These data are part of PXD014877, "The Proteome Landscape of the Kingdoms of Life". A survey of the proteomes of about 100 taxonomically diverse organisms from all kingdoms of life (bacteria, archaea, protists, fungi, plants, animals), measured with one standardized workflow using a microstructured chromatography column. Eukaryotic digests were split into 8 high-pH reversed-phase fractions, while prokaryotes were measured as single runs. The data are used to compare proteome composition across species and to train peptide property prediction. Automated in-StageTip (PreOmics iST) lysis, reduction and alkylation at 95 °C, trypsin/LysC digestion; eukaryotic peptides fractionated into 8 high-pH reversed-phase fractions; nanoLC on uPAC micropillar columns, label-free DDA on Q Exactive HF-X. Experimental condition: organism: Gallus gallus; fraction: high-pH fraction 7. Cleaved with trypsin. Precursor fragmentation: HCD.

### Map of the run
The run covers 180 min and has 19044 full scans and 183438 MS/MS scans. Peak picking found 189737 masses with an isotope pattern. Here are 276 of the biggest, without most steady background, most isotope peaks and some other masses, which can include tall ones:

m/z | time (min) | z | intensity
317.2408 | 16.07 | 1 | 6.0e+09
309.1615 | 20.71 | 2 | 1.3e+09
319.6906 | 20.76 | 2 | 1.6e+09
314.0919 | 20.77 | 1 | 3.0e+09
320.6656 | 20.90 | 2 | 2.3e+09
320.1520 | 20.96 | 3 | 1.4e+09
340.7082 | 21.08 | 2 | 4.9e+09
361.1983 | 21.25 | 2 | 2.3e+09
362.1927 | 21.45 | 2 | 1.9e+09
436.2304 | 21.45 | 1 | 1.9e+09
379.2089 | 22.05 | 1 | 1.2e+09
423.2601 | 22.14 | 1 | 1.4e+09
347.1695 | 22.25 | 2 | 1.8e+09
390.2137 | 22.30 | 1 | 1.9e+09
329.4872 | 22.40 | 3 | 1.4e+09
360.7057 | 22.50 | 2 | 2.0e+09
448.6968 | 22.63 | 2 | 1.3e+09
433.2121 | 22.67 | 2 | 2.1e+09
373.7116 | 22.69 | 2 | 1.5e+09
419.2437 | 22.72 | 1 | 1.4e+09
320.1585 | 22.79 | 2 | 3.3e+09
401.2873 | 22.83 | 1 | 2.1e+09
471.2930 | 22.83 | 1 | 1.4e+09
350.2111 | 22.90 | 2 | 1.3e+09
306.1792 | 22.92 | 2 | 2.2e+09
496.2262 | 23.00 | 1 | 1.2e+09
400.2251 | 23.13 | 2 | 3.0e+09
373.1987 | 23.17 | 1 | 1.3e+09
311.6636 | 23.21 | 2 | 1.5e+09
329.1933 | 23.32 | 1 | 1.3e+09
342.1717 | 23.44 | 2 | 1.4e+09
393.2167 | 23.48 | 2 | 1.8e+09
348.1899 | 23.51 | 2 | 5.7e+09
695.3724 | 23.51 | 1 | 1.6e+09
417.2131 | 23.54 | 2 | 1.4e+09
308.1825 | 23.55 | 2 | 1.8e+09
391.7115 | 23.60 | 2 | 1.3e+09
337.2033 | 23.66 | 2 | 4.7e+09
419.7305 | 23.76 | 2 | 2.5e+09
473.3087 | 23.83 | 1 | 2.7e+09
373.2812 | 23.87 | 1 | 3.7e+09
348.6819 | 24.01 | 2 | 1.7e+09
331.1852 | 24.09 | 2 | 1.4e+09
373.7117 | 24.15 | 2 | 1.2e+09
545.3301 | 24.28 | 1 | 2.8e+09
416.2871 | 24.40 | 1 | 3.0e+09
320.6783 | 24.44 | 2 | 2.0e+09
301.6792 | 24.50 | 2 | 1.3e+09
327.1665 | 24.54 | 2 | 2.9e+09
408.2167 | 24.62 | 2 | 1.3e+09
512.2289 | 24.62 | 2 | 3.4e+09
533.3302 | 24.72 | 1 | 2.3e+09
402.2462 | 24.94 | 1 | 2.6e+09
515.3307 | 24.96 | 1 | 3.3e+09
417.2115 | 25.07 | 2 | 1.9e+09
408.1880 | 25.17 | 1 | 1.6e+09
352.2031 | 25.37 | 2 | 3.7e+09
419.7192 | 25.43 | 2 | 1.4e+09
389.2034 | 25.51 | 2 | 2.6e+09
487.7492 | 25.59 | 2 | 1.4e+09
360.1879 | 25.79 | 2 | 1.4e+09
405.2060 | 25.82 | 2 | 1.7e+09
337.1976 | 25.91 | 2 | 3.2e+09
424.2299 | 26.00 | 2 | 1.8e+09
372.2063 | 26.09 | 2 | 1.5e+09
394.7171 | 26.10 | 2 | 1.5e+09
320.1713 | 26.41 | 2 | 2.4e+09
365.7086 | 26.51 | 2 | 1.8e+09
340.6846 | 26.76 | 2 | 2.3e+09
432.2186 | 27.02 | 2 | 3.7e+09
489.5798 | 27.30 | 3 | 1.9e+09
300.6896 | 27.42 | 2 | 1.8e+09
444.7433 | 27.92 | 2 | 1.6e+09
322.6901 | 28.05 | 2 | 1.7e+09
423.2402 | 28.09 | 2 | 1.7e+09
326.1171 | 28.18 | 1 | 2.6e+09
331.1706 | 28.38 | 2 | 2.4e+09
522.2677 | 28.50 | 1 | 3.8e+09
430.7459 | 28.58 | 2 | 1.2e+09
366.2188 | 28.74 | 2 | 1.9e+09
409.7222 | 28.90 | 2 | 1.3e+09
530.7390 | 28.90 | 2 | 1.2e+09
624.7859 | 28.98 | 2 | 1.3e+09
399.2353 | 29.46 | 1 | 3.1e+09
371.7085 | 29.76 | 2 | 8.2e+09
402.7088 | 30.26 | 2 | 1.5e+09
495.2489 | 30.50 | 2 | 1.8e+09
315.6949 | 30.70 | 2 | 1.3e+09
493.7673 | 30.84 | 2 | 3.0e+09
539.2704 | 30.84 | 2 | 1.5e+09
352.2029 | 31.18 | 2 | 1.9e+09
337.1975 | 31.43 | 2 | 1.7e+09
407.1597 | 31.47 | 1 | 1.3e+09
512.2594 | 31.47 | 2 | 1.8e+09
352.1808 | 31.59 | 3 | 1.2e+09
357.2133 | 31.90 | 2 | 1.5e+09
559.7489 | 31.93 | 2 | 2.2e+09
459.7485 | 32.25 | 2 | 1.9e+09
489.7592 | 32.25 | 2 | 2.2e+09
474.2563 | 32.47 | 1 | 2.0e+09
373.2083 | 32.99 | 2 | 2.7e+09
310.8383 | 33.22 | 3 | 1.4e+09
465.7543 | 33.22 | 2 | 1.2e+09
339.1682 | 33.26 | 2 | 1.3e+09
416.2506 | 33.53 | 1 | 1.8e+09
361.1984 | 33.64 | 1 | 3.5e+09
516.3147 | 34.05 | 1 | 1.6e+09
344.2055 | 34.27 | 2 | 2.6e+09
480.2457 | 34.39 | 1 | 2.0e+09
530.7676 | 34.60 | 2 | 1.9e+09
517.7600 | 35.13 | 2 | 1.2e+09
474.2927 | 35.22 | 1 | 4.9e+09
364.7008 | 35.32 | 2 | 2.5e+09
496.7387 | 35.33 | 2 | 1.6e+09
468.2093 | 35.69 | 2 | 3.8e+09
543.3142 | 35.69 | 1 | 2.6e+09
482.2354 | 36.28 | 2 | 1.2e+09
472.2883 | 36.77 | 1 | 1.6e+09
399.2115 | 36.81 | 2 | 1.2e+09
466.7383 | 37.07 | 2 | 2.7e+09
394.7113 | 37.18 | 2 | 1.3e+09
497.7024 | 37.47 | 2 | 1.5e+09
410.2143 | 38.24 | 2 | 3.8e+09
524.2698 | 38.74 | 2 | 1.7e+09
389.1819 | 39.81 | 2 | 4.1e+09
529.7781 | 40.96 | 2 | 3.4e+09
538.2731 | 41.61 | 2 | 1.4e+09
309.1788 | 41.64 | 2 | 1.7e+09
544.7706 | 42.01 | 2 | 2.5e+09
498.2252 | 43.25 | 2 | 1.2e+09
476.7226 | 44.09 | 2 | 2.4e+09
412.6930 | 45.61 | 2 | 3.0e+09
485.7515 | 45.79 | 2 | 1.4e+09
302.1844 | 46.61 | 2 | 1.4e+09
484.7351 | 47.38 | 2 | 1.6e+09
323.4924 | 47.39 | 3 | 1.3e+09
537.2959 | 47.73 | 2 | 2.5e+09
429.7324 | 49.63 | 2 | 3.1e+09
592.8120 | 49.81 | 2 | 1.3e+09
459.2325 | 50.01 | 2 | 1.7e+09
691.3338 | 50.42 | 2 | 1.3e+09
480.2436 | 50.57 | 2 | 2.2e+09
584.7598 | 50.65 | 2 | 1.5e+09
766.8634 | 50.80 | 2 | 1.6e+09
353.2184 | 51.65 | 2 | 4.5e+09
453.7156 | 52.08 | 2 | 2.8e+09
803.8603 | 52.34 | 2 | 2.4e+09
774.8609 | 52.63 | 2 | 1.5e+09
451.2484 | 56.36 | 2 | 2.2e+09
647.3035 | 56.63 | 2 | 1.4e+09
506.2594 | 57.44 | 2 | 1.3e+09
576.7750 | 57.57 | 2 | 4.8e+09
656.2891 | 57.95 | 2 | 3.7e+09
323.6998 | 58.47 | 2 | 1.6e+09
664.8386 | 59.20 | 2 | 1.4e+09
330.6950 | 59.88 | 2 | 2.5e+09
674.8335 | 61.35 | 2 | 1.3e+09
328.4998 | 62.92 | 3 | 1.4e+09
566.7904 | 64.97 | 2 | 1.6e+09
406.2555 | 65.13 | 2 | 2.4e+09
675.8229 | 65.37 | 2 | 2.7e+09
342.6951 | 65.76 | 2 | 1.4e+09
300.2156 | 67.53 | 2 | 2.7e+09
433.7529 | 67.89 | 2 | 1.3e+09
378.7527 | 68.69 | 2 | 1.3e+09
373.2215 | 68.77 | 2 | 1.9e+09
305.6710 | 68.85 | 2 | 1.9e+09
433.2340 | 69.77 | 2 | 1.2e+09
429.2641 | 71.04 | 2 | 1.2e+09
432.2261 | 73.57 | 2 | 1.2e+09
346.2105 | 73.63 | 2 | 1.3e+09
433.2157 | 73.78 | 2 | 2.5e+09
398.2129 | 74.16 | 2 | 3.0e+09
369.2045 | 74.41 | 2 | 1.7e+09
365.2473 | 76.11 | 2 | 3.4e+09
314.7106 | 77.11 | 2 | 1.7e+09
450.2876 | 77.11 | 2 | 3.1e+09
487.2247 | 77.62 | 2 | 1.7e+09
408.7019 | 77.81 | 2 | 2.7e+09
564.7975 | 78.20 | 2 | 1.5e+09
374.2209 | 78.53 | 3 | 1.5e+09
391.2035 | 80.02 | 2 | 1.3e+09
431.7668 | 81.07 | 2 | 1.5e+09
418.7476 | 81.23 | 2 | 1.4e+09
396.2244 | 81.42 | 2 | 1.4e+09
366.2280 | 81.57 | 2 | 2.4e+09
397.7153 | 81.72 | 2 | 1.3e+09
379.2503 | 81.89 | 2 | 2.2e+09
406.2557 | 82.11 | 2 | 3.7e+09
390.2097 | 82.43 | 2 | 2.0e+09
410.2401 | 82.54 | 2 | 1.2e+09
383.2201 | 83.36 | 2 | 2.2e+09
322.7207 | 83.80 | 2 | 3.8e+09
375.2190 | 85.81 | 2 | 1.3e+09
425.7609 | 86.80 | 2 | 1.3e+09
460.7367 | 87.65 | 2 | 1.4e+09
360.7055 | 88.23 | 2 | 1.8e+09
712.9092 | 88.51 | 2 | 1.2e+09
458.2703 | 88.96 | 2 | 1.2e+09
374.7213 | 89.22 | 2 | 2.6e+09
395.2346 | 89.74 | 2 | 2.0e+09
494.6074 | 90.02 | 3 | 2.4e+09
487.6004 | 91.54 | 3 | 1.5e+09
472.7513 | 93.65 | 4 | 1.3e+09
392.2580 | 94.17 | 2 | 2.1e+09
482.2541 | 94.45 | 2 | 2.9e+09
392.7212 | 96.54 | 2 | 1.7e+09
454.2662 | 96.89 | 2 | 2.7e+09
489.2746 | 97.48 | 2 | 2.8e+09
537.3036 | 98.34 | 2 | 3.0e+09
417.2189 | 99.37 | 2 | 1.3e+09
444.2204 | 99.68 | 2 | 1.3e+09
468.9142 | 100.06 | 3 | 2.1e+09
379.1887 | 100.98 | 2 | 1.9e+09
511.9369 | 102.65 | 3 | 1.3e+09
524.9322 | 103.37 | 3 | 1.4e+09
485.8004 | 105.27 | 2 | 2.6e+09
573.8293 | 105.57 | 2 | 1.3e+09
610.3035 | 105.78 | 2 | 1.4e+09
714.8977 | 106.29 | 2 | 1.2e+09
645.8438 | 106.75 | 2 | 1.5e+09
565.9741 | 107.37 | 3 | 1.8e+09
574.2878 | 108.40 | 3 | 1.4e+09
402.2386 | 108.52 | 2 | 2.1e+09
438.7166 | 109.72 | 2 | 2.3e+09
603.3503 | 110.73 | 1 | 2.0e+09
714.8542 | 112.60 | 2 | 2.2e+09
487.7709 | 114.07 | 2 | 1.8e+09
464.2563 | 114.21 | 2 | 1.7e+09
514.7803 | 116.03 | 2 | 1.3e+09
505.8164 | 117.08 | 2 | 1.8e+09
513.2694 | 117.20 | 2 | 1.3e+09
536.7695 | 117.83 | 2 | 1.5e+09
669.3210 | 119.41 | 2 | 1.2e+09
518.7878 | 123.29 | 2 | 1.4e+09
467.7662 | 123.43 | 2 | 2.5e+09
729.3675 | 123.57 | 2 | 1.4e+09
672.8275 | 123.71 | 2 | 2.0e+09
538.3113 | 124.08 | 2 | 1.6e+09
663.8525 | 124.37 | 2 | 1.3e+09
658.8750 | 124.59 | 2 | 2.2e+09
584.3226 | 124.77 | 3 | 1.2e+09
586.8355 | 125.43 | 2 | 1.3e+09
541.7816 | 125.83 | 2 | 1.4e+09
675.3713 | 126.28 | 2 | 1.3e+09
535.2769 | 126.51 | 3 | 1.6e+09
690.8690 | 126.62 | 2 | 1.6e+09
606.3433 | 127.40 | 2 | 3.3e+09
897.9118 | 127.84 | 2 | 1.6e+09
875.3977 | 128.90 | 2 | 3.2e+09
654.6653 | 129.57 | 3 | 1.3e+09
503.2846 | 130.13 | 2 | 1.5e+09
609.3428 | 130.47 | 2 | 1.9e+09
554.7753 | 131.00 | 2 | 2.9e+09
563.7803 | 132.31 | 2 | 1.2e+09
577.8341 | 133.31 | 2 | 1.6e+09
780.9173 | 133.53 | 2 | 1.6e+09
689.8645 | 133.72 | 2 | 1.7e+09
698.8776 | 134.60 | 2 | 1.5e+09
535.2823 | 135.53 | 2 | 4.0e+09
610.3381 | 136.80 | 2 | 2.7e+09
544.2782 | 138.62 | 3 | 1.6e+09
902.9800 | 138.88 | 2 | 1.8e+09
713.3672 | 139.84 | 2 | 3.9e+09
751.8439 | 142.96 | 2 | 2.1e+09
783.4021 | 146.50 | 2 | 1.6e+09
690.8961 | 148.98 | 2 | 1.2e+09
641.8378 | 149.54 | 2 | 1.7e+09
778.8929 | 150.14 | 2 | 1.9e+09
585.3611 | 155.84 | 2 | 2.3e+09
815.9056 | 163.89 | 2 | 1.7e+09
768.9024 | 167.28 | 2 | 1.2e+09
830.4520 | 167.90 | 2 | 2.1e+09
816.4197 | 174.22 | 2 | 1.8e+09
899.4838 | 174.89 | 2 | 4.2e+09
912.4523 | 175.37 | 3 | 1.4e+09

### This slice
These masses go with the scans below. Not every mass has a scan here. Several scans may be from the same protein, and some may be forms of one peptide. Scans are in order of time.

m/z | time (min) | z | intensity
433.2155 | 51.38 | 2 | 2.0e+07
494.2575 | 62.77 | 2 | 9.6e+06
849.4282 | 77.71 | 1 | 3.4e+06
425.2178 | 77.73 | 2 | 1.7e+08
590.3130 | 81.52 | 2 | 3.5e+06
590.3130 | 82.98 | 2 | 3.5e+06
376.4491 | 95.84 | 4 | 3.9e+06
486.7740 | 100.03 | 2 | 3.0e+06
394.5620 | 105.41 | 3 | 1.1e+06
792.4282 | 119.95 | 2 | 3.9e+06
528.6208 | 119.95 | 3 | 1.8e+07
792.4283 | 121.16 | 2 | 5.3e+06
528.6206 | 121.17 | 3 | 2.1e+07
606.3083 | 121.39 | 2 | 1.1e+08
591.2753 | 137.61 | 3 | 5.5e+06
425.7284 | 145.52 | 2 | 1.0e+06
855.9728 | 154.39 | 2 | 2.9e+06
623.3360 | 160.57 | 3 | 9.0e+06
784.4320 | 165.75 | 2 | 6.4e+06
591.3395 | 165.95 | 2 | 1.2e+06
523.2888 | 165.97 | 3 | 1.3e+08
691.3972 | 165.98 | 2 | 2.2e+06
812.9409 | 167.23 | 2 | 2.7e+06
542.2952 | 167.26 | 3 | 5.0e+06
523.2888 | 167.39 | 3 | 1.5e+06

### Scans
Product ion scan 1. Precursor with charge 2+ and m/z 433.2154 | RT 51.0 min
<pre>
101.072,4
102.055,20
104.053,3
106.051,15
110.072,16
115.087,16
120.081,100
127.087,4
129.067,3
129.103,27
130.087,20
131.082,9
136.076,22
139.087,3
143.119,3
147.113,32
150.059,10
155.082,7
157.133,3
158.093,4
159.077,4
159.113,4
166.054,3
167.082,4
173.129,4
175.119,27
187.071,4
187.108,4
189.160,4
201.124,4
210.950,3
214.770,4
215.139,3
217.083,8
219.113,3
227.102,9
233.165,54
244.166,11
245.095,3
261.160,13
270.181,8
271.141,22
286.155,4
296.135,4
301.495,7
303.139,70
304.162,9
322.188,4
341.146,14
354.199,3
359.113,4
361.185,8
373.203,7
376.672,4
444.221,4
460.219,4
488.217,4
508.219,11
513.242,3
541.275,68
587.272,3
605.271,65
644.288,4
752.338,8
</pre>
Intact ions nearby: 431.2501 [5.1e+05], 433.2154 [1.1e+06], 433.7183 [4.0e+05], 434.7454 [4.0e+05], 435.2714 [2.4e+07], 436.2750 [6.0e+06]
Labelled peaks: Imm-E = 102.055, Imm-M = 104.053, Imm-F = 120.081, y1-NH3 = 158.093, internal-GE-CO = 159.077, y1 = 175.119, internal-GE = 187.071, a2 = 233.165, internal-PM[Oxidation] = 245.095, b2 = 261.160, y5-CH4SO²⁺ = 271.141, y5²⁺ = 303.139, y2 = 304.162, y3 = 361.185, y6²⁺ = 376.672, y4-CH4SO = 444.221, y4 = 508.219, y5-CH4SO = 541.275, y5 = 605.271, y6 = 752.338
Peptide: IFPM[Oxidation]GER
Conf.: high, 99%
Not ruled out: n/a
Protein: Proteasome subunit beta type-3 (PSMB3, A0A8V0ZNX9)

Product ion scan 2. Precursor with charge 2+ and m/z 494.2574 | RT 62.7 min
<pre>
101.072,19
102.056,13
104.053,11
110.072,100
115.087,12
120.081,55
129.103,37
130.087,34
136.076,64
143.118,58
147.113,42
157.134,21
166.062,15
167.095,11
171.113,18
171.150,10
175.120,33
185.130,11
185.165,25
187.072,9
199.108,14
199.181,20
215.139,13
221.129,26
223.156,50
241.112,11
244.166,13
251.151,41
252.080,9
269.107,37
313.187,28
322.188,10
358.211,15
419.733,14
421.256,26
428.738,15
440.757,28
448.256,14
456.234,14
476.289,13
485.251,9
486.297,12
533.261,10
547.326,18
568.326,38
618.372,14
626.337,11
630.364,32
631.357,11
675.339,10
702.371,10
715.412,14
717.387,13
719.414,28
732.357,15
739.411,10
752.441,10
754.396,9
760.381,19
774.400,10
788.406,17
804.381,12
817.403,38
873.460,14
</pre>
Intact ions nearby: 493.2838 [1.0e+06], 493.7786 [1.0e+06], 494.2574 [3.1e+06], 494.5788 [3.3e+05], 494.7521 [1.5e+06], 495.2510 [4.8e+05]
Labelled peaks: Imm-M = 104.053, Imm-H = 110.072, Imm-F = 120.081, y1-H2O = 129.103, y1-NH3 = 130.087, y1 = 147.113, a2 = 241.112, b2 = 269.107, y8-H2O²⁺ = 419.733, y8²⁺ = 428.738, y4 = 448.256, precursor-H2O²⁺ = 485.251, y5 = 547.326, y6 = 618.372, y7 = 719.414
Peptide: MHTAVGPFK
Conf.: high, 99%
Not ruled out: n/a
Protein: MHCY region zinc finger protein 2 (ZNFY2, A0A3Q2TVZ6)

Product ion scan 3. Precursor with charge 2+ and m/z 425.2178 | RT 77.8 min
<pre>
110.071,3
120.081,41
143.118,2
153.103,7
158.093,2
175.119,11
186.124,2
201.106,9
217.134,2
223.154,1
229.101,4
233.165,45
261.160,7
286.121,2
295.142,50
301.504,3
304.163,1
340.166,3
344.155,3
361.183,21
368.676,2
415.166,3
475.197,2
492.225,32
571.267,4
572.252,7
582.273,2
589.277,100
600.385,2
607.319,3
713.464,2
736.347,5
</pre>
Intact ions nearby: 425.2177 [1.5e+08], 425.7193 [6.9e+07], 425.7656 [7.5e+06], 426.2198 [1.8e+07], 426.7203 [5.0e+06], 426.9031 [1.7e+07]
Relative to scan 1, the neutral mass is about 16.00 Da lighter. Recurring here: that scan's b2, y1, y2 and y3. Shifted by that mass, divided by the ion's charge: that scan's y4 to 492.225, y5 to 589.277, y5²⁺ to 295.142, y6 to 736.347, y6²⁺ to 368.676.
Labelled peaks: Imm-F = 120.081, y1-NH3 = 158.093, y1 = 175.119, internal-PM-CO = 201.106, internal-PM = 229.101, a2 = 233.165, b2 = 261.160, internal-PMG = 286.121, y5²⁺ = 295.142, y2 = 304.163, y3-NH3 = 344.155, y3 = 361.183, y6²⁺ = 368.676, internal-PMGE = 415.166, y4-NH3 = 475.197, y4 = 492.225, y5-H2O = 571.267, y5-NH3 = 572.252, y5 = 589.277, y6 = 736.347
Peptide: IFPMGER
Conf.: high, 99%
Not ruled out: n/a
Protein: Proteasome subunit beta type-3 (PSMB3, A0A8V0ZNX9)

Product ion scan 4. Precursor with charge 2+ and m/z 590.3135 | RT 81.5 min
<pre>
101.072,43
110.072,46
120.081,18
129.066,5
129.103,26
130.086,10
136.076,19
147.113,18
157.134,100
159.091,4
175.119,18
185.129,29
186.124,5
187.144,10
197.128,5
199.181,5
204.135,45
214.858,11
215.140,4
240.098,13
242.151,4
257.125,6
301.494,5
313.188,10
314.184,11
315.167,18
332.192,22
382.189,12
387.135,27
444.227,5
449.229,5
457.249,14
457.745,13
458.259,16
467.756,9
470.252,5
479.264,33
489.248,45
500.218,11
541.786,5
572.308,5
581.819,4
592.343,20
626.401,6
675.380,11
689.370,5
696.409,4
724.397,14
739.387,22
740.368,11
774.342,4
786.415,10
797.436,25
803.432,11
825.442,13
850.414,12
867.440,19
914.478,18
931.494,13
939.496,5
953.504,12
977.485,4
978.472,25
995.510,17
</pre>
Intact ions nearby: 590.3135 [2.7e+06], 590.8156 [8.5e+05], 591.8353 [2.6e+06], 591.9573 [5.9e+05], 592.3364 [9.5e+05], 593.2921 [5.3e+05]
Labelled peaks: Imm-Q = 101.072, Imm-F = 120.081, y1-H2O = 129.103, y1-NH3 = 130.086, y1 = 147.113, a2 = 157.134, b2 = 185.129, y2-H2O = 186.124, y2 = 204.135, internal-IQ = 242.151, internal-QQ = 257.125, b3 = 313.188, y3-H2O = 314.184, y3-NH3 = 315.167, y3 = 332.192, y4 = 479.264, y5 = 592.343, y6-CH4SO = 675.380, y6 = 739.387, y7-NH3 = 850.414, y7 = 867.440, y8-NH3 = 978.472, y8 = 995.510
Peptide: AIQQM[Oxidation]LFQGK
Conf.: high, 99%
Not ruled out: n/a
Protein: Solute carrier family 38 member 3 (SLC38A3, A0A8V1AH41)

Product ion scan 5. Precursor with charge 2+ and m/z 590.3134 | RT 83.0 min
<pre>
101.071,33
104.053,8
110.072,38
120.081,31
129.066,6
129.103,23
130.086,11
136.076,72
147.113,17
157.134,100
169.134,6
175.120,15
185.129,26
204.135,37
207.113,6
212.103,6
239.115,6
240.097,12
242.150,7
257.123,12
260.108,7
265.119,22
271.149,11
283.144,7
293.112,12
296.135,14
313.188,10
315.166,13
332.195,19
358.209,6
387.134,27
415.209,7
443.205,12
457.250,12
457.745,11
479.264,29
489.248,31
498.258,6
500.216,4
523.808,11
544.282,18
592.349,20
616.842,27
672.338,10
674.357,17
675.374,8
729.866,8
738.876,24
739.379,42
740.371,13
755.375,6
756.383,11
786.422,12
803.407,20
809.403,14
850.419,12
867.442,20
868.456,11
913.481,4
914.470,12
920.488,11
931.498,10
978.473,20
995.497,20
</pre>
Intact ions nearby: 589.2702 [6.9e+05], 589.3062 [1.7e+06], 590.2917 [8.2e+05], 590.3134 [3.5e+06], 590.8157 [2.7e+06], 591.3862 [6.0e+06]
Same precursor as scan 4, but 2 min later. The peaks in common include scan 4's y1, y2, y3, y4, y5, y6, y7 and y8.
Labelled peaks: Imm-Q = 101.071, Imm-M = 104.053, Imm-F = 120.081, y1-H2O = 129.103, y1-NH3 = 130.086, y1 = 147.113, a2 = 157.134, b2 = 185.129, y2 = 204.135, b3 = 313.188, y3-NH3 = 315.166, y3 = 332.195, y4 = 479.264, y8²⁺ = 498.258, y5 = 592.349, y6 = 739.379, y7-NH3 = 850.419, y7 = 867.442, y8-CH4SO = 931.498, y8-NH3 = 978.473, y8 = 995.497
Peptide: AIQQM[Oxidation]LFQGK
Conf.: high, 99%
Not ruled out: n/a
Protein: Solute carrier family 38 member 3 (SLC38A3, A0A8V1AH41)

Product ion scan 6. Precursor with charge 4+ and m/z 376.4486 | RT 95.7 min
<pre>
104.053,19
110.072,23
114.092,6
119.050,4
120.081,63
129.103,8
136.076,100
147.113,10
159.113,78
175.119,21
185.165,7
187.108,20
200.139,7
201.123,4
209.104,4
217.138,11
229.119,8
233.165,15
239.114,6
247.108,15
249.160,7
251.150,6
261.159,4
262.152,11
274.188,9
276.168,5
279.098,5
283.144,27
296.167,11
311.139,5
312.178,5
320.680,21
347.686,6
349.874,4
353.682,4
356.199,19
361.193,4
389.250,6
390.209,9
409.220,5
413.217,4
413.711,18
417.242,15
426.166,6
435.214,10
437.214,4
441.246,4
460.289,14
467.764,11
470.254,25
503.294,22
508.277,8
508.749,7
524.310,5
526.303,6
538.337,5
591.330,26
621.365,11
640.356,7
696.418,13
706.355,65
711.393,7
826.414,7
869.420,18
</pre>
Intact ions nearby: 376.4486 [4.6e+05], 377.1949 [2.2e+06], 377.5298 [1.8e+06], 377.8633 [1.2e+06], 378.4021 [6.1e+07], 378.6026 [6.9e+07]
Labelled peaks: Imm-H = 110.072, Imm-Y = 136.076, y1 = 175.119, y2 = 276.168, y8³⁺ = 312.178, y9³⁺ = 349.874, y3 = 389.250, internal-LTHG = 409.220, y7²⁺ = 417.242, y8²⁺ = 467.764, y9²⁺ = 524.310, y4 = 526.303, y6 = 696.418
Peptide: EYYLTHGLHLTR
Conf.: fairly high, 95%
Not ruled out: n/a
Protein: Phosphatidylinositol glycan anchor biosynthesis class U (PIGU, A0A8V0ZZM4)

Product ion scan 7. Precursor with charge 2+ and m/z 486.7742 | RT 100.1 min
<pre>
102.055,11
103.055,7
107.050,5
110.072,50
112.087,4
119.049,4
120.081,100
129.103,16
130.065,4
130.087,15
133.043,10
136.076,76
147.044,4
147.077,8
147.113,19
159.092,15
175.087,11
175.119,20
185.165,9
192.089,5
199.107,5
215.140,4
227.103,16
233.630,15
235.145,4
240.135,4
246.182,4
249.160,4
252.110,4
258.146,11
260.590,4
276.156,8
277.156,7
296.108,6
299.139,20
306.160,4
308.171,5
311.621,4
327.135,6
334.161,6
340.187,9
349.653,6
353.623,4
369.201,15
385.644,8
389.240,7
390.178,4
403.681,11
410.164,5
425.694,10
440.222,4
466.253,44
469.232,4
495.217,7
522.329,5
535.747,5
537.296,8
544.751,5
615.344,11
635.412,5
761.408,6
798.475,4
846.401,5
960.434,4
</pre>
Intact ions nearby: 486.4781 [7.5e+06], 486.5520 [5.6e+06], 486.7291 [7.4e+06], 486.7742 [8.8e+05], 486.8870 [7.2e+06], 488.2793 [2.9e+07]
Labelled peaks: y1-H2O = 129.103, y1-NH3 = 130.087, Imm-Y = 136.076, a2 = 147.077, y1 = 147.113, y2 = 246.182, y4 = 522.329, y5 = 635.412, y6 = 798.475
Peptide: SSYLYIVK
Conf.: fairly high, 85%
Not ruled out: n/a
Protein: Solute carrier family 38 member 3 (SLC38A3, A0A8V1AH41)

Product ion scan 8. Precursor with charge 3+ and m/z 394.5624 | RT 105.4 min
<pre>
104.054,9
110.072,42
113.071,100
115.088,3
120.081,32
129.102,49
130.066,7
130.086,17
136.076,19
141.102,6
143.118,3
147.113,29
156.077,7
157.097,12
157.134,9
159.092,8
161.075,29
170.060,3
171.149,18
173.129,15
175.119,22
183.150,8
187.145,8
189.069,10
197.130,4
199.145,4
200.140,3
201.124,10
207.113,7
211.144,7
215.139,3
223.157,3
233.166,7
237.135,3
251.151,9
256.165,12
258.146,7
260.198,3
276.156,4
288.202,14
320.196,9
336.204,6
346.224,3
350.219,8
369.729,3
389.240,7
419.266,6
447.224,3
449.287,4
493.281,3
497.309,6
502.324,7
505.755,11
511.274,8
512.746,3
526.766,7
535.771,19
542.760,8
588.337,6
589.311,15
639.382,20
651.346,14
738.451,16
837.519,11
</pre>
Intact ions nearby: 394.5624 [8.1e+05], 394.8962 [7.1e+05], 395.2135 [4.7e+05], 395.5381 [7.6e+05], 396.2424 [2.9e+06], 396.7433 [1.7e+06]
Labelled peaks: Imm-M = 104.054, Imm-H = 110.072, y1-H2O = 129.102, y2-NH3²⁺ = 130.066, y1-NH3 = 130.086, y1 = 147.113, a2 = 161.075, b2 = 189.069, internal-GVV = 256.165, y2-H2O = 258.146, y2 = 276.156, y5²⁺ = 320.196, internal-VVH = 336.204, internal-VHI = 350.219, y6²⁺ = 369.729, y3 = 389.240, y7²⁺ = 419.266, internal-VVHI = 449.287, internal-HIIE = 493.281, y9²⁺ = 497.309, y4 = 502.324, y5 = 639.382, y6 = 738.451, y7 = 837.519
Peptide: GMGVVVHIIEK
Conf.: high, 99%
Not ruled out: n/a
Protein: Proteasome subunit beta type-3 (PSMB3, A0A8V0ZNX9)

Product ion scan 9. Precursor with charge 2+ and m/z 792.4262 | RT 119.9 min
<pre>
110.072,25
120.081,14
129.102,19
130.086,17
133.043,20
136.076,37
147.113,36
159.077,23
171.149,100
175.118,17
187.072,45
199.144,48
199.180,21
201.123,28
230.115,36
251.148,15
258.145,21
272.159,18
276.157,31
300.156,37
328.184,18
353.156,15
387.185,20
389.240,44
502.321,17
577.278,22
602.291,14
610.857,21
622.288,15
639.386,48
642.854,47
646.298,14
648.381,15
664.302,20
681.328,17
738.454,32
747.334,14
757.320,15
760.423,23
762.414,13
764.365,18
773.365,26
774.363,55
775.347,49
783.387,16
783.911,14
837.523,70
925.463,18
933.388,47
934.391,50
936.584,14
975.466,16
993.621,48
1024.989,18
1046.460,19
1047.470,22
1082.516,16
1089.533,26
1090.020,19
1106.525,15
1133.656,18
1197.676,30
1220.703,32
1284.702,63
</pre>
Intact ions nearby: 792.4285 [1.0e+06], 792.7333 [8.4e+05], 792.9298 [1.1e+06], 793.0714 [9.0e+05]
Compared with scan 8, this peptide measures about 402.17 Da heavier. Shared peaks include scan 8's y1, y2, y3, y4, y5, y6 and y7.
Labelled peaks: Imm-H = 110.072, y1-H2O = 129.102, y1-NH3 = 130.086, y1 = 147.113, a2 = 159.077, internal-VV-CO = 171.149, b2 = 187.072, internal-VV = 199.144, internal-IS = 201.123, y2-H2O = 258.145, a3 = 272.159, y2 = 276.157, b3 = 300.156, b4 = 387.185, y3 = 389.240, y4 = 502.321, y12-CH4SO²⁺ = 610.857, y5 = 639.386, y12²⁺ = 642.854, y6 = 738.454, b8 = 747.334, precursor-NH3²⁺ = 783.911, y7 = 837.523, y8 = 936.584, y9 = 993.621, b11 = 1082.516, y11 = 1197.676, y12-CH4SO = 1220.703, y12 = 1284.702
Peptide: DAISGM[Oxidation]GVVVHIIEK
Conf.: high, 99%
Not ruled out: n/a
Protein: Proteasome subunit beta type-3 (PSMB3, A0A8V0ZNX9)

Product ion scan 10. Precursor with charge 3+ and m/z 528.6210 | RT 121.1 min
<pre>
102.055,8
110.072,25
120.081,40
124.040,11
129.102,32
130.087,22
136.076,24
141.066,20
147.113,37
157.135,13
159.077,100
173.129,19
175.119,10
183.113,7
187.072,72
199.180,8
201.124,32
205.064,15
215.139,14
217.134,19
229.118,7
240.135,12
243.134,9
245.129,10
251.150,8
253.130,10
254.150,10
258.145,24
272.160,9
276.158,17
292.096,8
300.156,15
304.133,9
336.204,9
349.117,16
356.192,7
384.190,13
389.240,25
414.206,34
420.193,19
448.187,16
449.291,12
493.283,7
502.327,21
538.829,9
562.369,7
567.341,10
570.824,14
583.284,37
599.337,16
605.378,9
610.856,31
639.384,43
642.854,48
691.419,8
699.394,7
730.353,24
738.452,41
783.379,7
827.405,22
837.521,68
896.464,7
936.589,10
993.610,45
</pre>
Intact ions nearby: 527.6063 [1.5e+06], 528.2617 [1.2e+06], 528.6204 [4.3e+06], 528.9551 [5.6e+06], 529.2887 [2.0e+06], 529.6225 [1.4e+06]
The same neutral mass as scan 9, in a different charge state. Shared peaks include that scan's y3, y4, y5, y6, y7, y8, y9 and y12²⁺.
Labelled peaks: Imm-E = 102.055, Imm-H = 110.072, y1-H2O = 129.102, y1-NH3 = 130.087, y1 = 147.113, a2 = 159.077, internal-IS-CO = 173.129, internal-IS-H2O = 183.113, b2 = 187.072, internal-IS = 201.124, internal-GM[Oxidation] = 205.064, internal-IE-CO = 215.139, internal-IE = 243.134, internal-HI = 251.150, y2-H2O = 258.145, a3 = 272.160, y2 = 276.158, internal-SGM[Oxidation] = 292.096, b3 = 300.156, internal-M[Oxidation]GV = 304.133, internal-VVH = 336.204, internal-SGM[Oxidation]G = 349.117, y3 = 389.240, internal-VVHI = 449.291, y4 = 502.327, y10-CH4SO²⁺ = 538.829, y11-CH4SO²⁺ = 567.341, y10²⁺ = 570.824, y11²⁺ = 599.337, y12-CH4SO²⁺ = 610.856, y5 = 639.384, y12²⁺ = 642.854, y13²⁺ = 699.394, y6 = 738.452, y7 = 837.521, y8 = 936.589, y9 = 993.610
Peptide: DAISGM[Oxidation]GVVVHIIEK
Conf.: high, 99%
Not ruled out: n/a
Protein: Proteasome subunit beta type-3 (PSMB3, A0A8V0ZNX9)

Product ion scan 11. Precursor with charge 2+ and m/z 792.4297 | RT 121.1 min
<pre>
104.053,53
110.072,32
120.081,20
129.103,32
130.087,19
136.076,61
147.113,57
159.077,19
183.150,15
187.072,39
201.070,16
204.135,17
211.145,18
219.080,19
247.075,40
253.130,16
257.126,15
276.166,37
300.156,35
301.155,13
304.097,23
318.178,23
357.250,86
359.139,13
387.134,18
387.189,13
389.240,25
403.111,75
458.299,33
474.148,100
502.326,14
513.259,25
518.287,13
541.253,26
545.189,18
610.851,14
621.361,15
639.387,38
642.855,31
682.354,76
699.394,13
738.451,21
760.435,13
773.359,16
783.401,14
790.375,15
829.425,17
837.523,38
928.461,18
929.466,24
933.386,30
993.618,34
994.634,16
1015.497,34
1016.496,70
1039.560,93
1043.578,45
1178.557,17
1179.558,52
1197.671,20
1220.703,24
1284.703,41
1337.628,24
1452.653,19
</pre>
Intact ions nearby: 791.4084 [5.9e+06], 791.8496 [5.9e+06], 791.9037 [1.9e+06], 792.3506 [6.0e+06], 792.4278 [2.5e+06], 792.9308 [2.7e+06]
Same neutral mass as scan 10, at another charge and at about the same time. Shared peaks include scan 10's y3, y4, y5, y6, y7, y9, y12²⁺ and y13²⁺.
Labelled peaks: Imm-M = 104.053, Imm-H = 110.072, y1-H2O = 129.103, y1-NH3 = 130.087, y1 = 147.113, a2 = 159.077, b2 = 187.072, b3 = 300.156, b4 = 387.189, y3 = 389.240, y4 = 502.326, y5 = 639.387, y12²⁺ = 642.855, y13²⁺ = 699.394, y6 = 738.451, precursor-CH4SO²⁺ = 760.435, y7 = 837.523, y9 = 993.618, y11 = 1197.671, y12-CH4SO = 1220.703, y12 = 1284.703
Peptide: DAISGM[Oxidation]GVVVHIIEK
Conf.: high, 99%
Not ruled out: n/a
Protein: Proteasome subunit beta type-3 (PSMB3, A0A8V0ZNX9)

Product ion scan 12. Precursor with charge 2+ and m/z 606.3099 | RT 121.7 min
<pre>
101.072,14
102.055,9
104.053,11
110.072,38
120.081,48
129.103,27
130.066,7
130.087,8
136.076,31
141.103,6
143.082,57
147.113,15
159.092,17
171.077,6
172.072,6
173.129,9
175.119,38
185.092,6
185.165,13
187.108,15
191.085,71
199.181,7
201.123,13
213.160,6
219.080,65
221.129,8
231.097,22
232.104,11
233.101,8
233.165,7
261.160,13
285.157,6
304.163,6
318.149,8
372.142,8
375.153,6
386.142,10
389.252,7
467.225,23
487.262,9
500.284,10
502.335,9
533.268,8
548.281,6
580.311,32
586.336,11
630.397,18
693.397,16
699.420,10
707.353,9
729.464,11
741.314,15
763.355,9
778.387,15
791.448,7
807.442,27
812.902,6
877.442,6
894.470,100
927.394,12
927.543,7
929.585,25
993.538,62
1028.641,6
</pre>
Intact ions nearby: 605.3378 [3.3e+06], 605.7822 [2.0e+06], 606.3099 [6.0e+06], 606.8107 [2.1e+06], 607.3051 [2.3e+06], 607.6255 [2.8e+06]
Labelled peaks: Imm-E = 102.055, Imm-M = 104.053, Imm-Y = 136.076, y1 = 175.119, internal-VS = 187.108, a2 = 191.085, b2 = 219.080, y2 = 304.163, b3 = 318.149, y3 = 467.225, y4 = 580.311, y5 = 693.397, y6 = 807.442, y7-NH3 = 877.442, y7 = 894.470, y8 = 993.538
Peptide: SMVSNLLYER
Conf.: high, 99%
Not ruled out: n/a
Protein: Proteasome subunit beta type-3 (PSMB3, A0A8V0ZNX9)

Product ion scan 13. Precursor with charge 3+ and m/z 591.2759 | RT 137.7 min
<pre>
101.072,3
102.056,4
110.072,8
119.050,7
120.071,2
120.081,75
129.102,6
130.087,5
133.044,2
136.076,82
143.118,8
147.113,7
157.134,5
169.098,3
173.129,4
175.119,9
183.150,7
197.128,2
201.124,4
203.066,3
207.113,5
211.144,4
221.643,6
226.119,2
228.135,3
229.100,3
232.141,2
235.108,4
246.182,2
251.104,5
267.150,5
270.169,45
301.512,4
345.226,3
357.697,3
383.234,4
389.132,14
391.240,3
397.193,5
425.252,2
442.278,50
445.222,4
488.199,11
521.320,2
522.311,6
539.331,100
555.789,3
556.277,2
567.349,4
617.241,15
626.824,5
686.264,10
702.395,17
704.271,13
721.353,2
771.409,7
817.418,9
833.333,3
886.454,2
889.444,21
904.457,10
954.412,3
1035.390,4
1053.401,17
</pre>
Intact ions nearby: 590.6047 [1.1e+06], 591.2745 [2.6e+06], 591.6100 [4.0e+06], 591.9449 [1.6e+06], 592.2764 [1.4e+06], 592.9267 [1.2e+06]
Labelled peaks: Imm-Q = 101.072, Imm-E = 102.056, Imm-F = 120.081, Imm-C(cam) = 133.044, Imm-Y = 136.076, y1 = 175.119, internal-PL-CO = 183.150, internal-FS-CO = 207.113, internal-PL = 211.144, y4²⁺ = 221.643, y2 = 232.141, internal-FS = 235.108, y5²⁺ = 270.169, y3 = 345.226, y4-NH3 = 425.252, y4 = 442.278, y5 = 539.331, y6 = 702.395, b9-NH3 = 1053.401
Peptide: AM[Oxidation]C[Carbamidomethyl]VETFSQYPPLGR
Conf.: fairly high, 90%
Not ruled out: n/a
Protein: Elongation factor 1-alpha (A0A8D0PAV1, Sus scrofa)

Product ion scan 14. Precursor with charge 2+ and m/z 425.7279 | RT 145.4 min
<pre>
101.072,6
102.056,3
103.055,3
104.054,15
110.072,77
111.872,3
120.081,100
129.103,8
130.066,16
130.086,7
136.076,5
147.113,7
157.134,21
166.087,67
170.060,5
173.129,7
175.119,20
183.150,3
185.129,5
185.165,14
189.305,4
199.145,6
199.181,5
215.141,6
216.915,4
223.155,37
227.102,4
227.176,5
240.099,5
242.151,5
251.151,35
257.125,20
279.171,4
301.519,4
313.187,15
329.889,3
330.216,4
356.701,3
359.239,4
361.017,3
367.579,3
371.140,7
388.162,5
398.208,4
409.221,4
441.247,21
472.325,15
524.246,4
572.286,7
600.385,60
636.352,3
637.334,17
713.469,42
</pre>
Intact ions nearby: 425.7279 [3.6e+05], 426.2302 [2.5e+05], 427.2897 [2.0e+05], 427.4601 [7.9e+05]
Labelled peaks: Imm-Q = 101.072, Imm-M = 104.054, Imm-F = 120.081, a2 = 157.134, y1 = 166.087, b2 = 185.129, y2 = 279.171, b3 = 313.187, b4 = 441.247, b5 = 572.286
Peptide: AIQQMLF
Conf.: fairly high, 85%
Not ruled out: n/a
Protein: Solute carrier family 38 member 3 (SLC38A3, A0A8V1AH41) (or a close relative)

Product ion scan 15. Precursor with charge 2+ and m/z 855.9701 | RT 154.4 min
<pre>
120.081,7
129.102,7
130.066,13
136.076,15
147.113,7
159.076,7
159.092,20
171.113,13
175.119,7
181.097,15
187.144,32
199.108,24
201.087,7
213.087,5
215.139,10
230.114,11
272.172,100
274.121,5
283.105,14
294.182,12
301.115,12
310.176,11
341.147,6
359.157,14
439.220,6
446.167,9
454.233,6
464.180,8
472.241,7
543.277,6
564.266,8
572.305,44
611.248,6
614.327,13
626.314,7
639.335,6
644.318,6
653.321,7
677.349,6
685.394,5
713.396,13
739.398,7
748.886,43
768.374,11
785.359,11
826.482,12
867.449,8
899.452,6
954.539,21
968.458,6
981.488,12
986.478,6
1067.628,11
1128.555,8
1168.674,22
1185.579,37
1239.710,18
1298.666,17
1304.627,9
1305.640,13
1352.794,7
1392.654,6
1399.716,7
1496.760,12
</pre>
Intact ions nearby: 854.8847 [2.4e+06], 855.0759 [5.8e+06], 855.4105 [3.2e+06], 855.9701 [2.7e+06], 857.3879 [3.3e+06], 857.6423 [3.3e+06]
Labelled peaks: b2 = 159.076, y1 = 175.119, b3 = 230.114, y2 = 272.172, b4-H2O = 341.147, b4 = 359.157, b5-H2O = 454.233, b5 = 472.241, b6 = 543.277, y5 = 614.327, b7-H2O = 626.314, y6 = 713.396, b8-H2O = 739.398, y7 = 826.482, y8 = 954.539, y9 = 1067.628, y10 = 1168.674, y11 = 1239.710, y12 = 1352.794
Peptide: SAAELATLQLVQVDPR
Conf.: high, 99%
Not ruled out: n/a
Protein: Constitutive coactivator of peroxisome proliferator-activated receptor gamma (FAM120B, A0A8V0Y2R9)

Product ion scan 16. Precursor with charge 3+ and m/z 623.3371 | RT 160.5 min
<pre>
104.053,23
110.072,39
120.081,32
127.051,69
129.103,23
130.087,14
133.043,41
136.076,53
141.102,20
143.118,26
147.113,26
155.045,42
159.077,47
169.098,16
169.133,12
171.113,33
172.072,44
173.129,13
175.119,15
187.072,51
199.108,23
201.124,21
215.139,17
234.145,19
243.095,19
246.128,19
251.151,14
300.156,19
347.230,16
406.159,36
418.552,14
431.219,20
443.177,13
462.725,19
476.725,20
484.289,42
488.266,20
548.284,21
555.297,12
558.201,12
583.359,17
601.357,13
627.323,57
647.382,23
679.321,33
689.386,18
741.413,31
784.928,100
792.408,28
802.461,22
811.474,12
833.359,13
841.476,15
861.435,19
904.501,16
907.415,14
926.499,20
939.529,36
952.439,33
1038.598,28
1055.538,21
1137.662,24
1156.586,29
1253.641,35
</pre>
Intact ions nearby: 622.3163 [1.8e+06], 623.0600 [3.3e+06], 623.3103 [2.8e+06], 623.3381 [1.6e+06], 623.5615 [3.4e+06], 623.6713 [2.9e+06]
Compared with scan 11, the neutral mass is about 284.14 Da heavier. The peaks in common include scan 11's b2, b3 and y1. Shifted by that mass, divided by the ion's charge: scan 11's y12²⁺ to 784.928 (y14²⁺ here), y13²⁺ to 841.476 (y15²⁺ here).
Labelled peaks: Imm-M = 104.053, Imm-H = 110.072, y1-H2O = 129.103, y1-NH3 = 130.087, y1 = 147.113, a2 = 159.077, b2 = 187.072, b3 = 300.156, y11²⁺ = 647.382, y5 = 689.386, y13²⁺ = 741.413, y14²⁺ = 784.928, y6 = 802.461, y15²⁺ = 841.476, y7 = 939.529, y8 = 1038.598, y9 = 1137.662
Peptide: DAISGMGVVVHIIEK[Carbamidomethyl]DK
Conf.: medium, 65%
Not ruled out: DAISGMGVVVHIIE[Carbamidomethyl]KDK - very low, 5%
Same sequence; the site is what is uncertain.
Protein: Proteasome subunit beta type-3 (PSMB3, A0A8V0ZNX9), if the peptide is right

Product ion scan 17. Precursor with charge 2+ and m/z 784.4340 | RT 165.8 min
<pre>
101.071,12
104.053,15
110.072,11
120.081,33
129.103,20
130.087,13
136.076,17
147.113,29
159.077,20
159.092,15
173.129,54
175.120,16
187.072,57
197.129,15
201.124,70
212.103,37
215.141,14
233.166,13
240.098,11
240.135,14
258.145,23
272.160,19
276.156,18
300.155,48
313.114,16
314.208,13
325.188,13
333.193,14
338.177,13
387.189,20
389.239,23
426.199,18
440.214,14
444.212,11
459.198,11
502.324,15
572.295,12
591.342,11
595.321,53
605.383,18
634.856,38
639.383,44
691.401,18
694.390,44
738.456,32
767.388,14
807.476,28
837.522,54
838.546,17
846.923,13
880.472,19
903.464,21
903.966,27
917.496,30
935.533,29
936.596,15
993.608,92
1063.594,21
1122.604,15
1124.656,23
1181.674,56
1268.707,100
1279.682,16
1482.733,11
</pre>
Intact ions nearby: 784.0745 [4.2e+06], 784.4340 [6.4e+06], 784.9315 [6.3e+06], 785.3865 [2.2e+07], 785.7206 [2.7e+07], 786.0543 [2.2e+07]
Compared with scan 9, this peptide measures about 15.98 Da lighter. Recurring here: that scan's y2, y3, y4, y5, y6, y7, y8 and y9. Shifted by that mass, divided by the ion's charge: that scan's y11 to 1181.674, y12 to 1268.707, y12²⁺ to 634.856.
Labelled peaks: Imm-M = 104.053, Imm-H = 110.072, y1-H2O = 129.103, y1-NH3 = 130.087, y1 = 147.113, a2 = 159.077, internal-IS-CO = 173.129, b2 = 187.072, internal-IS = 201.124, y2-H2O = 258.145, a3 = 272.160, y2 = 276.156, b3 = 300.155, b4 = 387.189, y3 = 389.239, b5-H2O = 426.199, b5 = 444.212, y4 = 502.324, y11²⁺ = 591.342, y12²⁺ = 634.856, y5 = 639.383, y13²⁺ = 691.401, y6 = 738.456, y7 = 837.522, y8 = 936.596, y9 = 993.608, y10 = 1124.656, y11 = 1181.674, y12 = 1268.707
Peptide: DAISGMGVVVHIIEK
Conf.: fairly high, 90%
Not ruled out: n/a
Protein: Proteasome subunit beta type-3 (PSMB3, A0A8V0ZNX9)
Likely also present: EQGVTFPSGEMQQQLVGSLYR [z=3] - y1 = 175.120, y5 = 595.321, y6 = 694.390, y7 = 807.476, y8 = 935.533, y9 = 1063.594

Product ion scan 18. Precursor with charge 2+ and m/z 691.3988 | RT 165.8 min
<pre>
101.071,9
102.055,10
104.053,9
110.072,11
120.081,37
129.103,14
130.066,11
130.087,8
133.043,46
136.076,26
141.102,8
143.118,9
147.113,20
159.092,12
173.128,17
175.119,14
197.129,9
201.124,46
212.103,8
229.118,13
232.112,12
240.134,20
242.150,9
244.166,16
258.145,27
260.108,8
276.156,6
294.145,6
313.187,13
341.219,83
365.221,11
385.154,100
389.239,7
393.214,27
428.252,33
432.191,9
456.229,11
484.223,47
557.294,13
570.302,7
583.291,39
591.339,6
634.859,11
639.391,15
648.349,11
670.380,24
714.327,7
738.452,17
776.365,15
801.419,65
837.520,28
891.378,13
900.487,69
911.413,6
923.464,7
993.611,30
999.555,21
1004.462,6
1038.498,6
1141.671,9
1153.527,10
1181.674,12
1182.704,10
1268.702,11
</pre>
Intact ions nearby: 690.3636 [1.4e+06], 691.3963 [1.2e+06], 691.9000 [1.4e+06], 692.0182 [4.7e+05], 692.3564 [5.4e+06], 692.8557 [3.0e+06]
Relative to scan 17, this peptide measures about 186.07 Da lighter. Shared peaks include that scan's y3, y6, y7, y9, y11, y11²⁺, y12 and y12²⁺. Moved by the same mass: that scan's b4 to 201.124 (b2 here), b5 to 258.145 (b3 here).
Labelled peaks: Imm-E = 102.055, Imm-M = 104.053, Imm-H = 110.072, y1-H2O = 129.103, y1-NH3 = 130.087, y1 = 147.113, a2 = 173.128, b2 = 201.124, b3-H2O = 240.134, b3 = 258.145, y2 = 276.156, y3 = 389.239, y11²⁺ = 591.339, y12²⁺ = 634.859, y6 = 738.452, y7 = 837.520, y9 = 993.611, y11 = 1181.674, y12 = 1268.702
Peptide: ISGMGVVVHIIEK
Conf.: high, 99%
Not ruled out: n/a
Protein: Proteasome subunit beta type-3 (PSMB3, A0A8V0ZNX9)

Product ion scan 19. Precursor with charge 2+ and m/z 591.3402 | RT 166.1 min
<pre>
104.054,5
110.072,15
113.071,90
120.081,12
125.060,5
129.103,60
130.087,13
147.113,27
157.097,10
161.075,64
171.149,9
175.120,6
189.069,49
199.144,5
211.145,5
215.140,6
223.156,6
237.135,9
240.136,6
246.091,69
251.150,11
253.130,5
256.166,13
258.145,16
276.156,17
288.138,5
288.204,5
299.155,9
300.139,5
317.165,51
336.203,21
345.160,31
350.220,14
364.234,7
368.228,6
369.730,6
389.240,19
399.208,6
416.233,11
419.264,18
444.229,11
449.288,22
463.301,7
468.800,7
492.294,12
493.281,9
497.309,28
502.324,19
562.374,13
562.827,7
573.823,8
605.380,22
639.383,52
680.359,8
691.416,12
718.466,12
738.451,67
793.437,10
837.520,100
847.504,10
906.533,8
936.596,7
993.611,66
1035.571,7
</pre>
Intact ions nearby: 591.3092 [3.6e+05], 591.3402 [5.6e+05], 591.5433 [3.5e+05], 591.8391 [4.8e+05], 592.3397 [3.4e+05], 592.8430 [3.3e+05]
Same neutral mass as scan 8, in a different charge state, but 61 min later. Shared peaks include that scan's y3, y4, y5, y6, y6²⁺, y7, y7²⁺ and y9²⁺.
Labelled peaks: Imm-M = 104.054, Imm-H = 110.072, y1-H2O = 129.103, y1-NH3 = 130.087, y1 = 147.113, internal-GV = 157.097, a2 = 161.075, internal-VV-CO = 171.149, b2 = 189.069, internal-VV = 199.144, internal-HI-CO = 223.156, internal-VH = 237.135, b3 = 246.091, internal-HI = 251.150, internal-GVV = 256.166, y2-H2O = 258.145, y2 = 276.156, internal-MGV = 288.138, a4 = 317.165, internal-VVH = 336.203, b4 = 345.160, internal-VHI = 350.220, internal-HII = 364.234, y6²⁺ = 369.730, y3 = 389.240, a5 = 416.233, y7²⁺ = 419.264, b5 = 444.229, internal-VVHI = 449.288, internal-VHII = 463.301, y8²⁺ = 468.800, internal-HIIE = 493.281, y9²⁺ = 497.309, y4 = 502.324, y10²⁺ = 562.827, y5 = 639.383, b7 = 680.359, y6 = 738.451, b8 = 793.437, y7 = 837.520, b9 = 906.533, y8 = 936.596, y9 = 993.611, b10 = 1035.571
Peptide: GMGVVVHIIEK
Conf.: high, 99%
Not ruled out: n/a
Protein: Proteasome subunit beta type-3 (PSMB3, A0A8V0ZNX9)

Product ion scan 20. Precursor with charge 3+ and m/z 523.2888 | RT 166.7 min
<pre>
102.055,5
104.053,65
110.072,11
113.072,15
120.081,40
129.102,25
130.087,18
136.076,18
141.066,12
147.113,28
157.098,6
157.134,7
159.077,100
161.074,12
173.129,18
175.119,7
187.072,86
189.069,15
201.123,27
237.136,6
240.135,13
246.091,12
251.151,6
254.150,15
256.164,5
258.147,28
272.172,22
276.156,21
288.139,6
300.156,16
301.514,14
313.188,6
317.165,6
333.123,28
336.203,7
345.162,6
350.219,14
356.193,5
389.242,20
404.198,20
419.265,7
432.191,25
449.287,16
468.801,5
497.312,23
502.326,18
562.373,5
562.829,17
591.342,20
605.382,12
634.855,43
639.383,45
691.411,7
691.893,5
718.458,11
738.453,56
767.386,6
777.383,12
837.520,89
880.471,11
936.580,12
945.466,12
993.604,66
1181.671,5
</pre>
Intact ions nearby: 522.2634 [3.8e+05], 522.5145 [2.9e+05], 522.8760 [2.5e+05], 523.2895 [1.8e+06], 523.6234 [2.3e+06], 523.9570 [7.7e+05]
The same neutral mass as scan 17, at another charge. Shared peaks include scan 17's y5, y6, y7, y8, y9, y11, y11²⁺ and y12²⁺.
Labelled peaks: Imm-E = 102.055, Imm-M = 104.053, Imm-H = 110.072, y1-H2O = 129.102, y1-NH3 = 130.087, y1 = 147.113, internal-GV = 157.098, a2 = 159.077, internal-GM-CO = 161.074, internal-IS-CO = 173.129, b2 = 187.072, internal-GM = 189.069, internal-IS = 201.123, internal-VH = 237.136, internal-GMG = 246.091, internal-HI = 251.151, internal-GVV = 256.164, y2-H2O = 258.147, y2 = 276.156, internal-MGV = 288.139, b3 = 300.156, internal-SGMG = 333.123, internal-VVH = 336.203, internal-GMGV = 345.162, internal-VHI = 350.219, y3 = 389.242, y7²⁺ = 419.265, internal-VVHI = 449.287, y8²⁺ = 468.801, y9²⁺ = 497.312, y4 = 502.326, y10²⁺ = 562.829, y11²⁺ = 591.342, y12²⁺ = 634.855, y5 = 639.383, y6 = 738.453, y7 = 837.520, y8 = 936.580, y9 = 993.604, y11 = 1181.671
Peptide: DAISGMGVVVHIIEK
Conf.: high, 99%
Not ruled out: n/a
Protein: Proteasome subunit beta type-3 (PSMB3, A0A8V0ZNX9)

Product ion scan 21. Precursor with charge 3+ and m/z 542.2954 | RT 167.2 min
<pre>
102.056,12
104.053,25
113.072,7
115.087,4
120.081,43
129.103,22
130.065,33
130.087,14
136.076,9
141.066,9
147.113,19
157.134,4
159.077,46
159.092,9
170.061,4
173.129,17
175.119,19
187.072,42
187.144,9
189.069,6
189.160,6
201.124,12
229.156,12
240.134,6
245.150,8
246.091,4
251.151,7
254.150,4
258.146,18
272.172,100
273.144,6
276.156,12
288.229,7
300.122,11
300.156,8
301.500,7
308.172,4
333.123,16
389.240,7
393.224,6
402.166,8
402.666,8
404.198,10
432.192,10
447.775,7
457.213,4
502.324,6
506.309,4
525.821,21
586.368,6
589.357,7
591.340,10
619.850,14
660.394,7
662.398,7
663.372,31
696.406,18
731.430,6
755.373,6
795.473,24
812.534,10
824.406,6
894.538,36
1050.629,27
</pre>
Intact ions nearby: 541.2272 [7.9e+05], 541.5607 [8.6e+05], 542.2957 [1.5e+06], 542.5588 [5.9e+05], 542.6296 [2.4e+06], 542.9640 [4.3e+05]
Relative to scan 17, the neutral mass is about 57.01 Da heavier. Shared peaks include that scan's b2, b3, y1, y2, y3 and y4. Moved by the same mass, divided by the ion's charge: scan 17's y5 to 696.406, y6 to 795.473, y7 to 894.538, y9 to 1050.629, y11²⁺ to 619.850.
Labelled peaks: Imm-E = 102.056, Imm-M = 104.053, y1-H2O = 129.103, y1-NH3 = 130.087, y1 = 147.113, a2 = 159.077, internal-IS-CO = 173.129, b2 = 187.072, internal-GM = 189.069, internal-IS = 201.124, internal-GMG = 246.091, y2-H2O = 258.146, y2 = 276.156, b3 = 300.156, internal-H[Carbamidomethyl]I = 308.172, internal-SGMG = 333.123, y3 = 389.240, internal-VVH[Carbamidomethyl] = 393.224, y7²⁺ = 447.775, y4 = 502.324, internal-VVH[Carbamidomethyl]I = 506.309, y9²⁺ = 525.821, y10²⁺ = 591.340, y11²⁺ = 619.850, y12²⁺ = 663.372, y5 = 696.406, y6 = 795.473, y7 = 894.538, y9 = 1050.629
Peptide: DAISGMGVVVH[Carbamidomethyl]IIEK
Conf.: fairly high, 90%
Not ruled out: n/a
Protein: Proteasome subunit beta type-3 (PSMB3, A0A8V0ZNX9)

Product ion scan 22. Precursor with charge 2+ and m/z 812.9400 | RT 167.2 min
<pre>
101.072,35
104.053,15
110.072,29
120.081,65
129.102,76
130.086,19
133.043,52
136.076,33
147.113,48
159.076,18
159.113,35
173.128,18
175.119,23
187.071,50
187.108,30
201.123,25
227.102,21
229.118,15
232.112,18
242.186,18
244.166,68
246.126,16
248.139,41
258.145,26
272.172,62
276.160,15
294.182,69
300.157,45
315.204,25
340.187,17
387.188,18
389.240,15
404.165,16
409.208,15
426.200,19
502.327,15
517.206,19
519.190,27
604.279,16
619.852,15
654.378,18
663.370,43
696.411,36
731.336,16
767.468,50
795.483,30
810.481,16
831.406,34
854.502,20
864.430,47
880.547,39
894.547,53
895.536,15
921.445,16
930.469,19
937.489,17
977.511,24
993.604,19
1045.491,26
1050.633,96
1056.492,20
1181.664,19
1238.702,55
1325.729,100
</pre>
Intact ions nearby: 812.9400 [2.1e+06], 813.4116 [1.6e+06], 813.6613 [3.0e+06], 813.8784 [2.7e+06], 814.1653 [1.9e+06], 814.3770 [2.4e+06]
The same neutral mass as scan 21, in a different charge state and at about the same time. Shared peaks include scan 21's y3, y4, y5, y6, y7, y9, y11²⁺ and y12²⁺.
Labelled peaks: Imm-M = 104.053, Imm-H = 110.072, y1-H2O = 129.102, y1-NH3 = 130.086, y1 = 147.113, a2 = 159.076, internal-IS-CO = 173.128, b2 = 187.071, internal-IS = 201.123, y2-H2O = 258.145, y2 = 276.160, b3 = 300.157, b4 = 387.188, y3 = 389.240, b5-H2O = 426.200, y4 = 502.327, y11²⁺ = 619.852, y12²⁺ = 663.370, y5 = 696.411, b8 = 731.336, y6 = 795.483, y7 = 894.547, y8 = 993.604, y9 = 1050.633, y10 = 1181.664, y11 = 1238.702, y12 = 1325.729
Peptide: DAISGMGVVVH[Carbamidomethyl]IIEK
Conf.: fairly high, 90%
Not ruled out: n/a
Protein: Proteasome subunit beta type-3 (PSMB3, A0A8V0ZNX9)

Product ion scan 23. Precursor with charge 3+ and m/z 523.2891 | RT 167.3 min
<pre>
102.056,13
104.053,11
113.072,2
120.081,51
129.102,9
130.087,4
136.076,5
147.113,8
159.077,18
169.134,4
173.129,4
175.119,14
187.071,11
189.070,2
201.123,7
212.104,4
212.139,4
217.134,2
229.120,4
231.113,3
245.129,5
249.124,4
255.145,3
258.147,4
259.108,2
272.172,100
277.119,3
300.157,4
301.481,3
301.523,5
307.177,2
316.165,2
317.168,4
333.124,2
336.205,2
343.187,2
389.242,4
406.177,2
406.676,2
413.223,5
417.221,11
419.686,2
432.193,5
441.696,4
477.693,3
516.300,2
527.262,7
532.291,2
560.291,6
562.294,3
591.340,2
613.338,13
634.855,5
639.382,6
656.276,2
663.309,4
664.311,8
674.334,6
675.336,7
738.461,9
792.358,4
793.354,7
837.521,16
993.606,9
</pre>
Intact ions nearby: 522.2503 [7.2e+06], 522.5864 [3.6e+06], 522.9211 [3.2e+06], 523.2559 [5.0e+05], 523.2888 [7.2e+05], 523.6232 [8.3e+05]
Same precursor as scan 20. Recurring here: scan 20's y1, y3, y5, y6, y7, y9, y11²⁺ and y12²⁺.
Labelled peaks: Imm-E = 102.056, Imm-M = 104.053, y1-H2O = 129.102, y1-NH3 = 130.087, y1 = 147.113, a2 = 159.077, b2 = 187.071, y2-H2O = 258.147, b3 = 300.157, internal-SGMG = 333.124, internal-VVH = 336.205, y3 = 389.242, y11²⁺ = 591.340, y12²⁺ = 634.855, y5 = 639.382, y6 = 738.461, y7 = 837.521, y9 = 993.606
Peptide: DAISGMGVVVHIIEK
Conf.: high, 99%
Not ruled out: n/a
Protein: Proteasome subunit beta type-3 (PSMB3, A0A8V0ZNX9)

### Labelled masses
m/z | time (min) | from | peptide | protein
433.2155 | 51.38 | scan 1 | IFPM[Oxidation]GER | PSMB3
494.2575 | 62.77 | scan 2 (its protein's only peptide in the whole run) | MHTAVGPFK | ZNFY2 (rests on one peptide)
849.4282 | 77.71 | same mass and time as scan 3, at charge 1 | IFPMGER | PSMB3
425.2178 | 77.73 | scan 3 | IFPMGER | PSMB3
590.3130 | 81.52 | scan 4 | AIQQM[Oxidation]LFQGK | SLC38A3
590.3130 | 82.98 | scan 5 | AIQQM[Oxidation]LFQGK | SLC38A3
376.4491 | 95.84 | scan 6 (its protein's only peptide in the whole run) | EYYLTHGLHLTR | PIGU (rests on one peptide)
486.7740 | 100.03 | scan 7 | SSYLYIVK | SLC38A3
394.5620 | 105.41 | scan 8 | GMGVVVHIIEK | PSMB3
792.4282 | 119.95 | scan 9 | DAISGM[Oxidation]GVVVHIIEK | PSMB3
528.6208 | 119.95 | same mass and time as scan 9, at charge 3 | DAISGM[Oxidation]GVVVHIIEK | PSMB3
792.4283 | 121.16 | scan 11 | DAISGM[Oxidation]GVVVHIIEK | PSMB3
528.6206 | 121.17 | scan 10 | DAISGM[Oxidation]GVVVHIIEK | PSMB3
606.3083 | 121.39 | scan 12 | SMVSNLLYER | PSMB3
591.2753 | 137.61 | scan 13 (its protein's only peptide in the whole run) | AM[Oxidation]C[Carbamidomethyl]VETFSQYPPLGR | Elongation factor 1-alpha (A0A8D0PAV1) (rests on one peptide)
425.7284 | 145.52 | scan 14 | AIQQMLF | SLC38A3 (or a close relative)
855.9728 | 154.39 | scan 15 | SAAELATLQLVQVDPR | FAM120B
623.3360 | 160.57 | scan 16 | DAISGMGVVVHIIEK[Carbamidomethyl]DK (uncertain) | PSMB3, if the peptide is right
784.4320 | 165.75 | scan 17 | DAISGMGVVVHIIEK | PSMB3
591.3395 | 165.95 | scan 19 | GMGVVVHIIEK | PSMB3
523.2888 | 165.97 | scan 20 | DAISGMGVVVHIIEK | PSMB3
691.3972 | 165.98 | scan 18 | ISGMGVVVHIIEK | PSMB3
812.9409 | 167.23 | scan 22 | DAISGMGVVVH[Carbamidomethyl]IIEK | PSMB3
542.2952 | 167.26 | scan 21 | DAISGMGVVVH[Carbamidomethyl]IIEK | PSMB3
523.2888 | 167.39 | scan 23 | DAISGMGVVVHIIEK | PSMB3

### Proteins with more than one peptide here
- Scans 1, 3, 8, 9, 10, 11, 12, 17, 18, 19, 20, 21, 22 and 23: 5 peptides of Proteasome subunit beta type-3 (PSMB3, A0A8V0ZNX9). These scans cover residues 354-360, 401-410 and 490-504 of its 517 residues. Scan 16 may belong here too.
- Scans 4, 5, 7 and 14: 3 peptides of Solute carrier family 38 member 3 (SLC38A3, A0A8V1AH41). These scans cover residues 205-212 and 439-448 of its 552 residues. 1 of the peptides could also come from a close relative.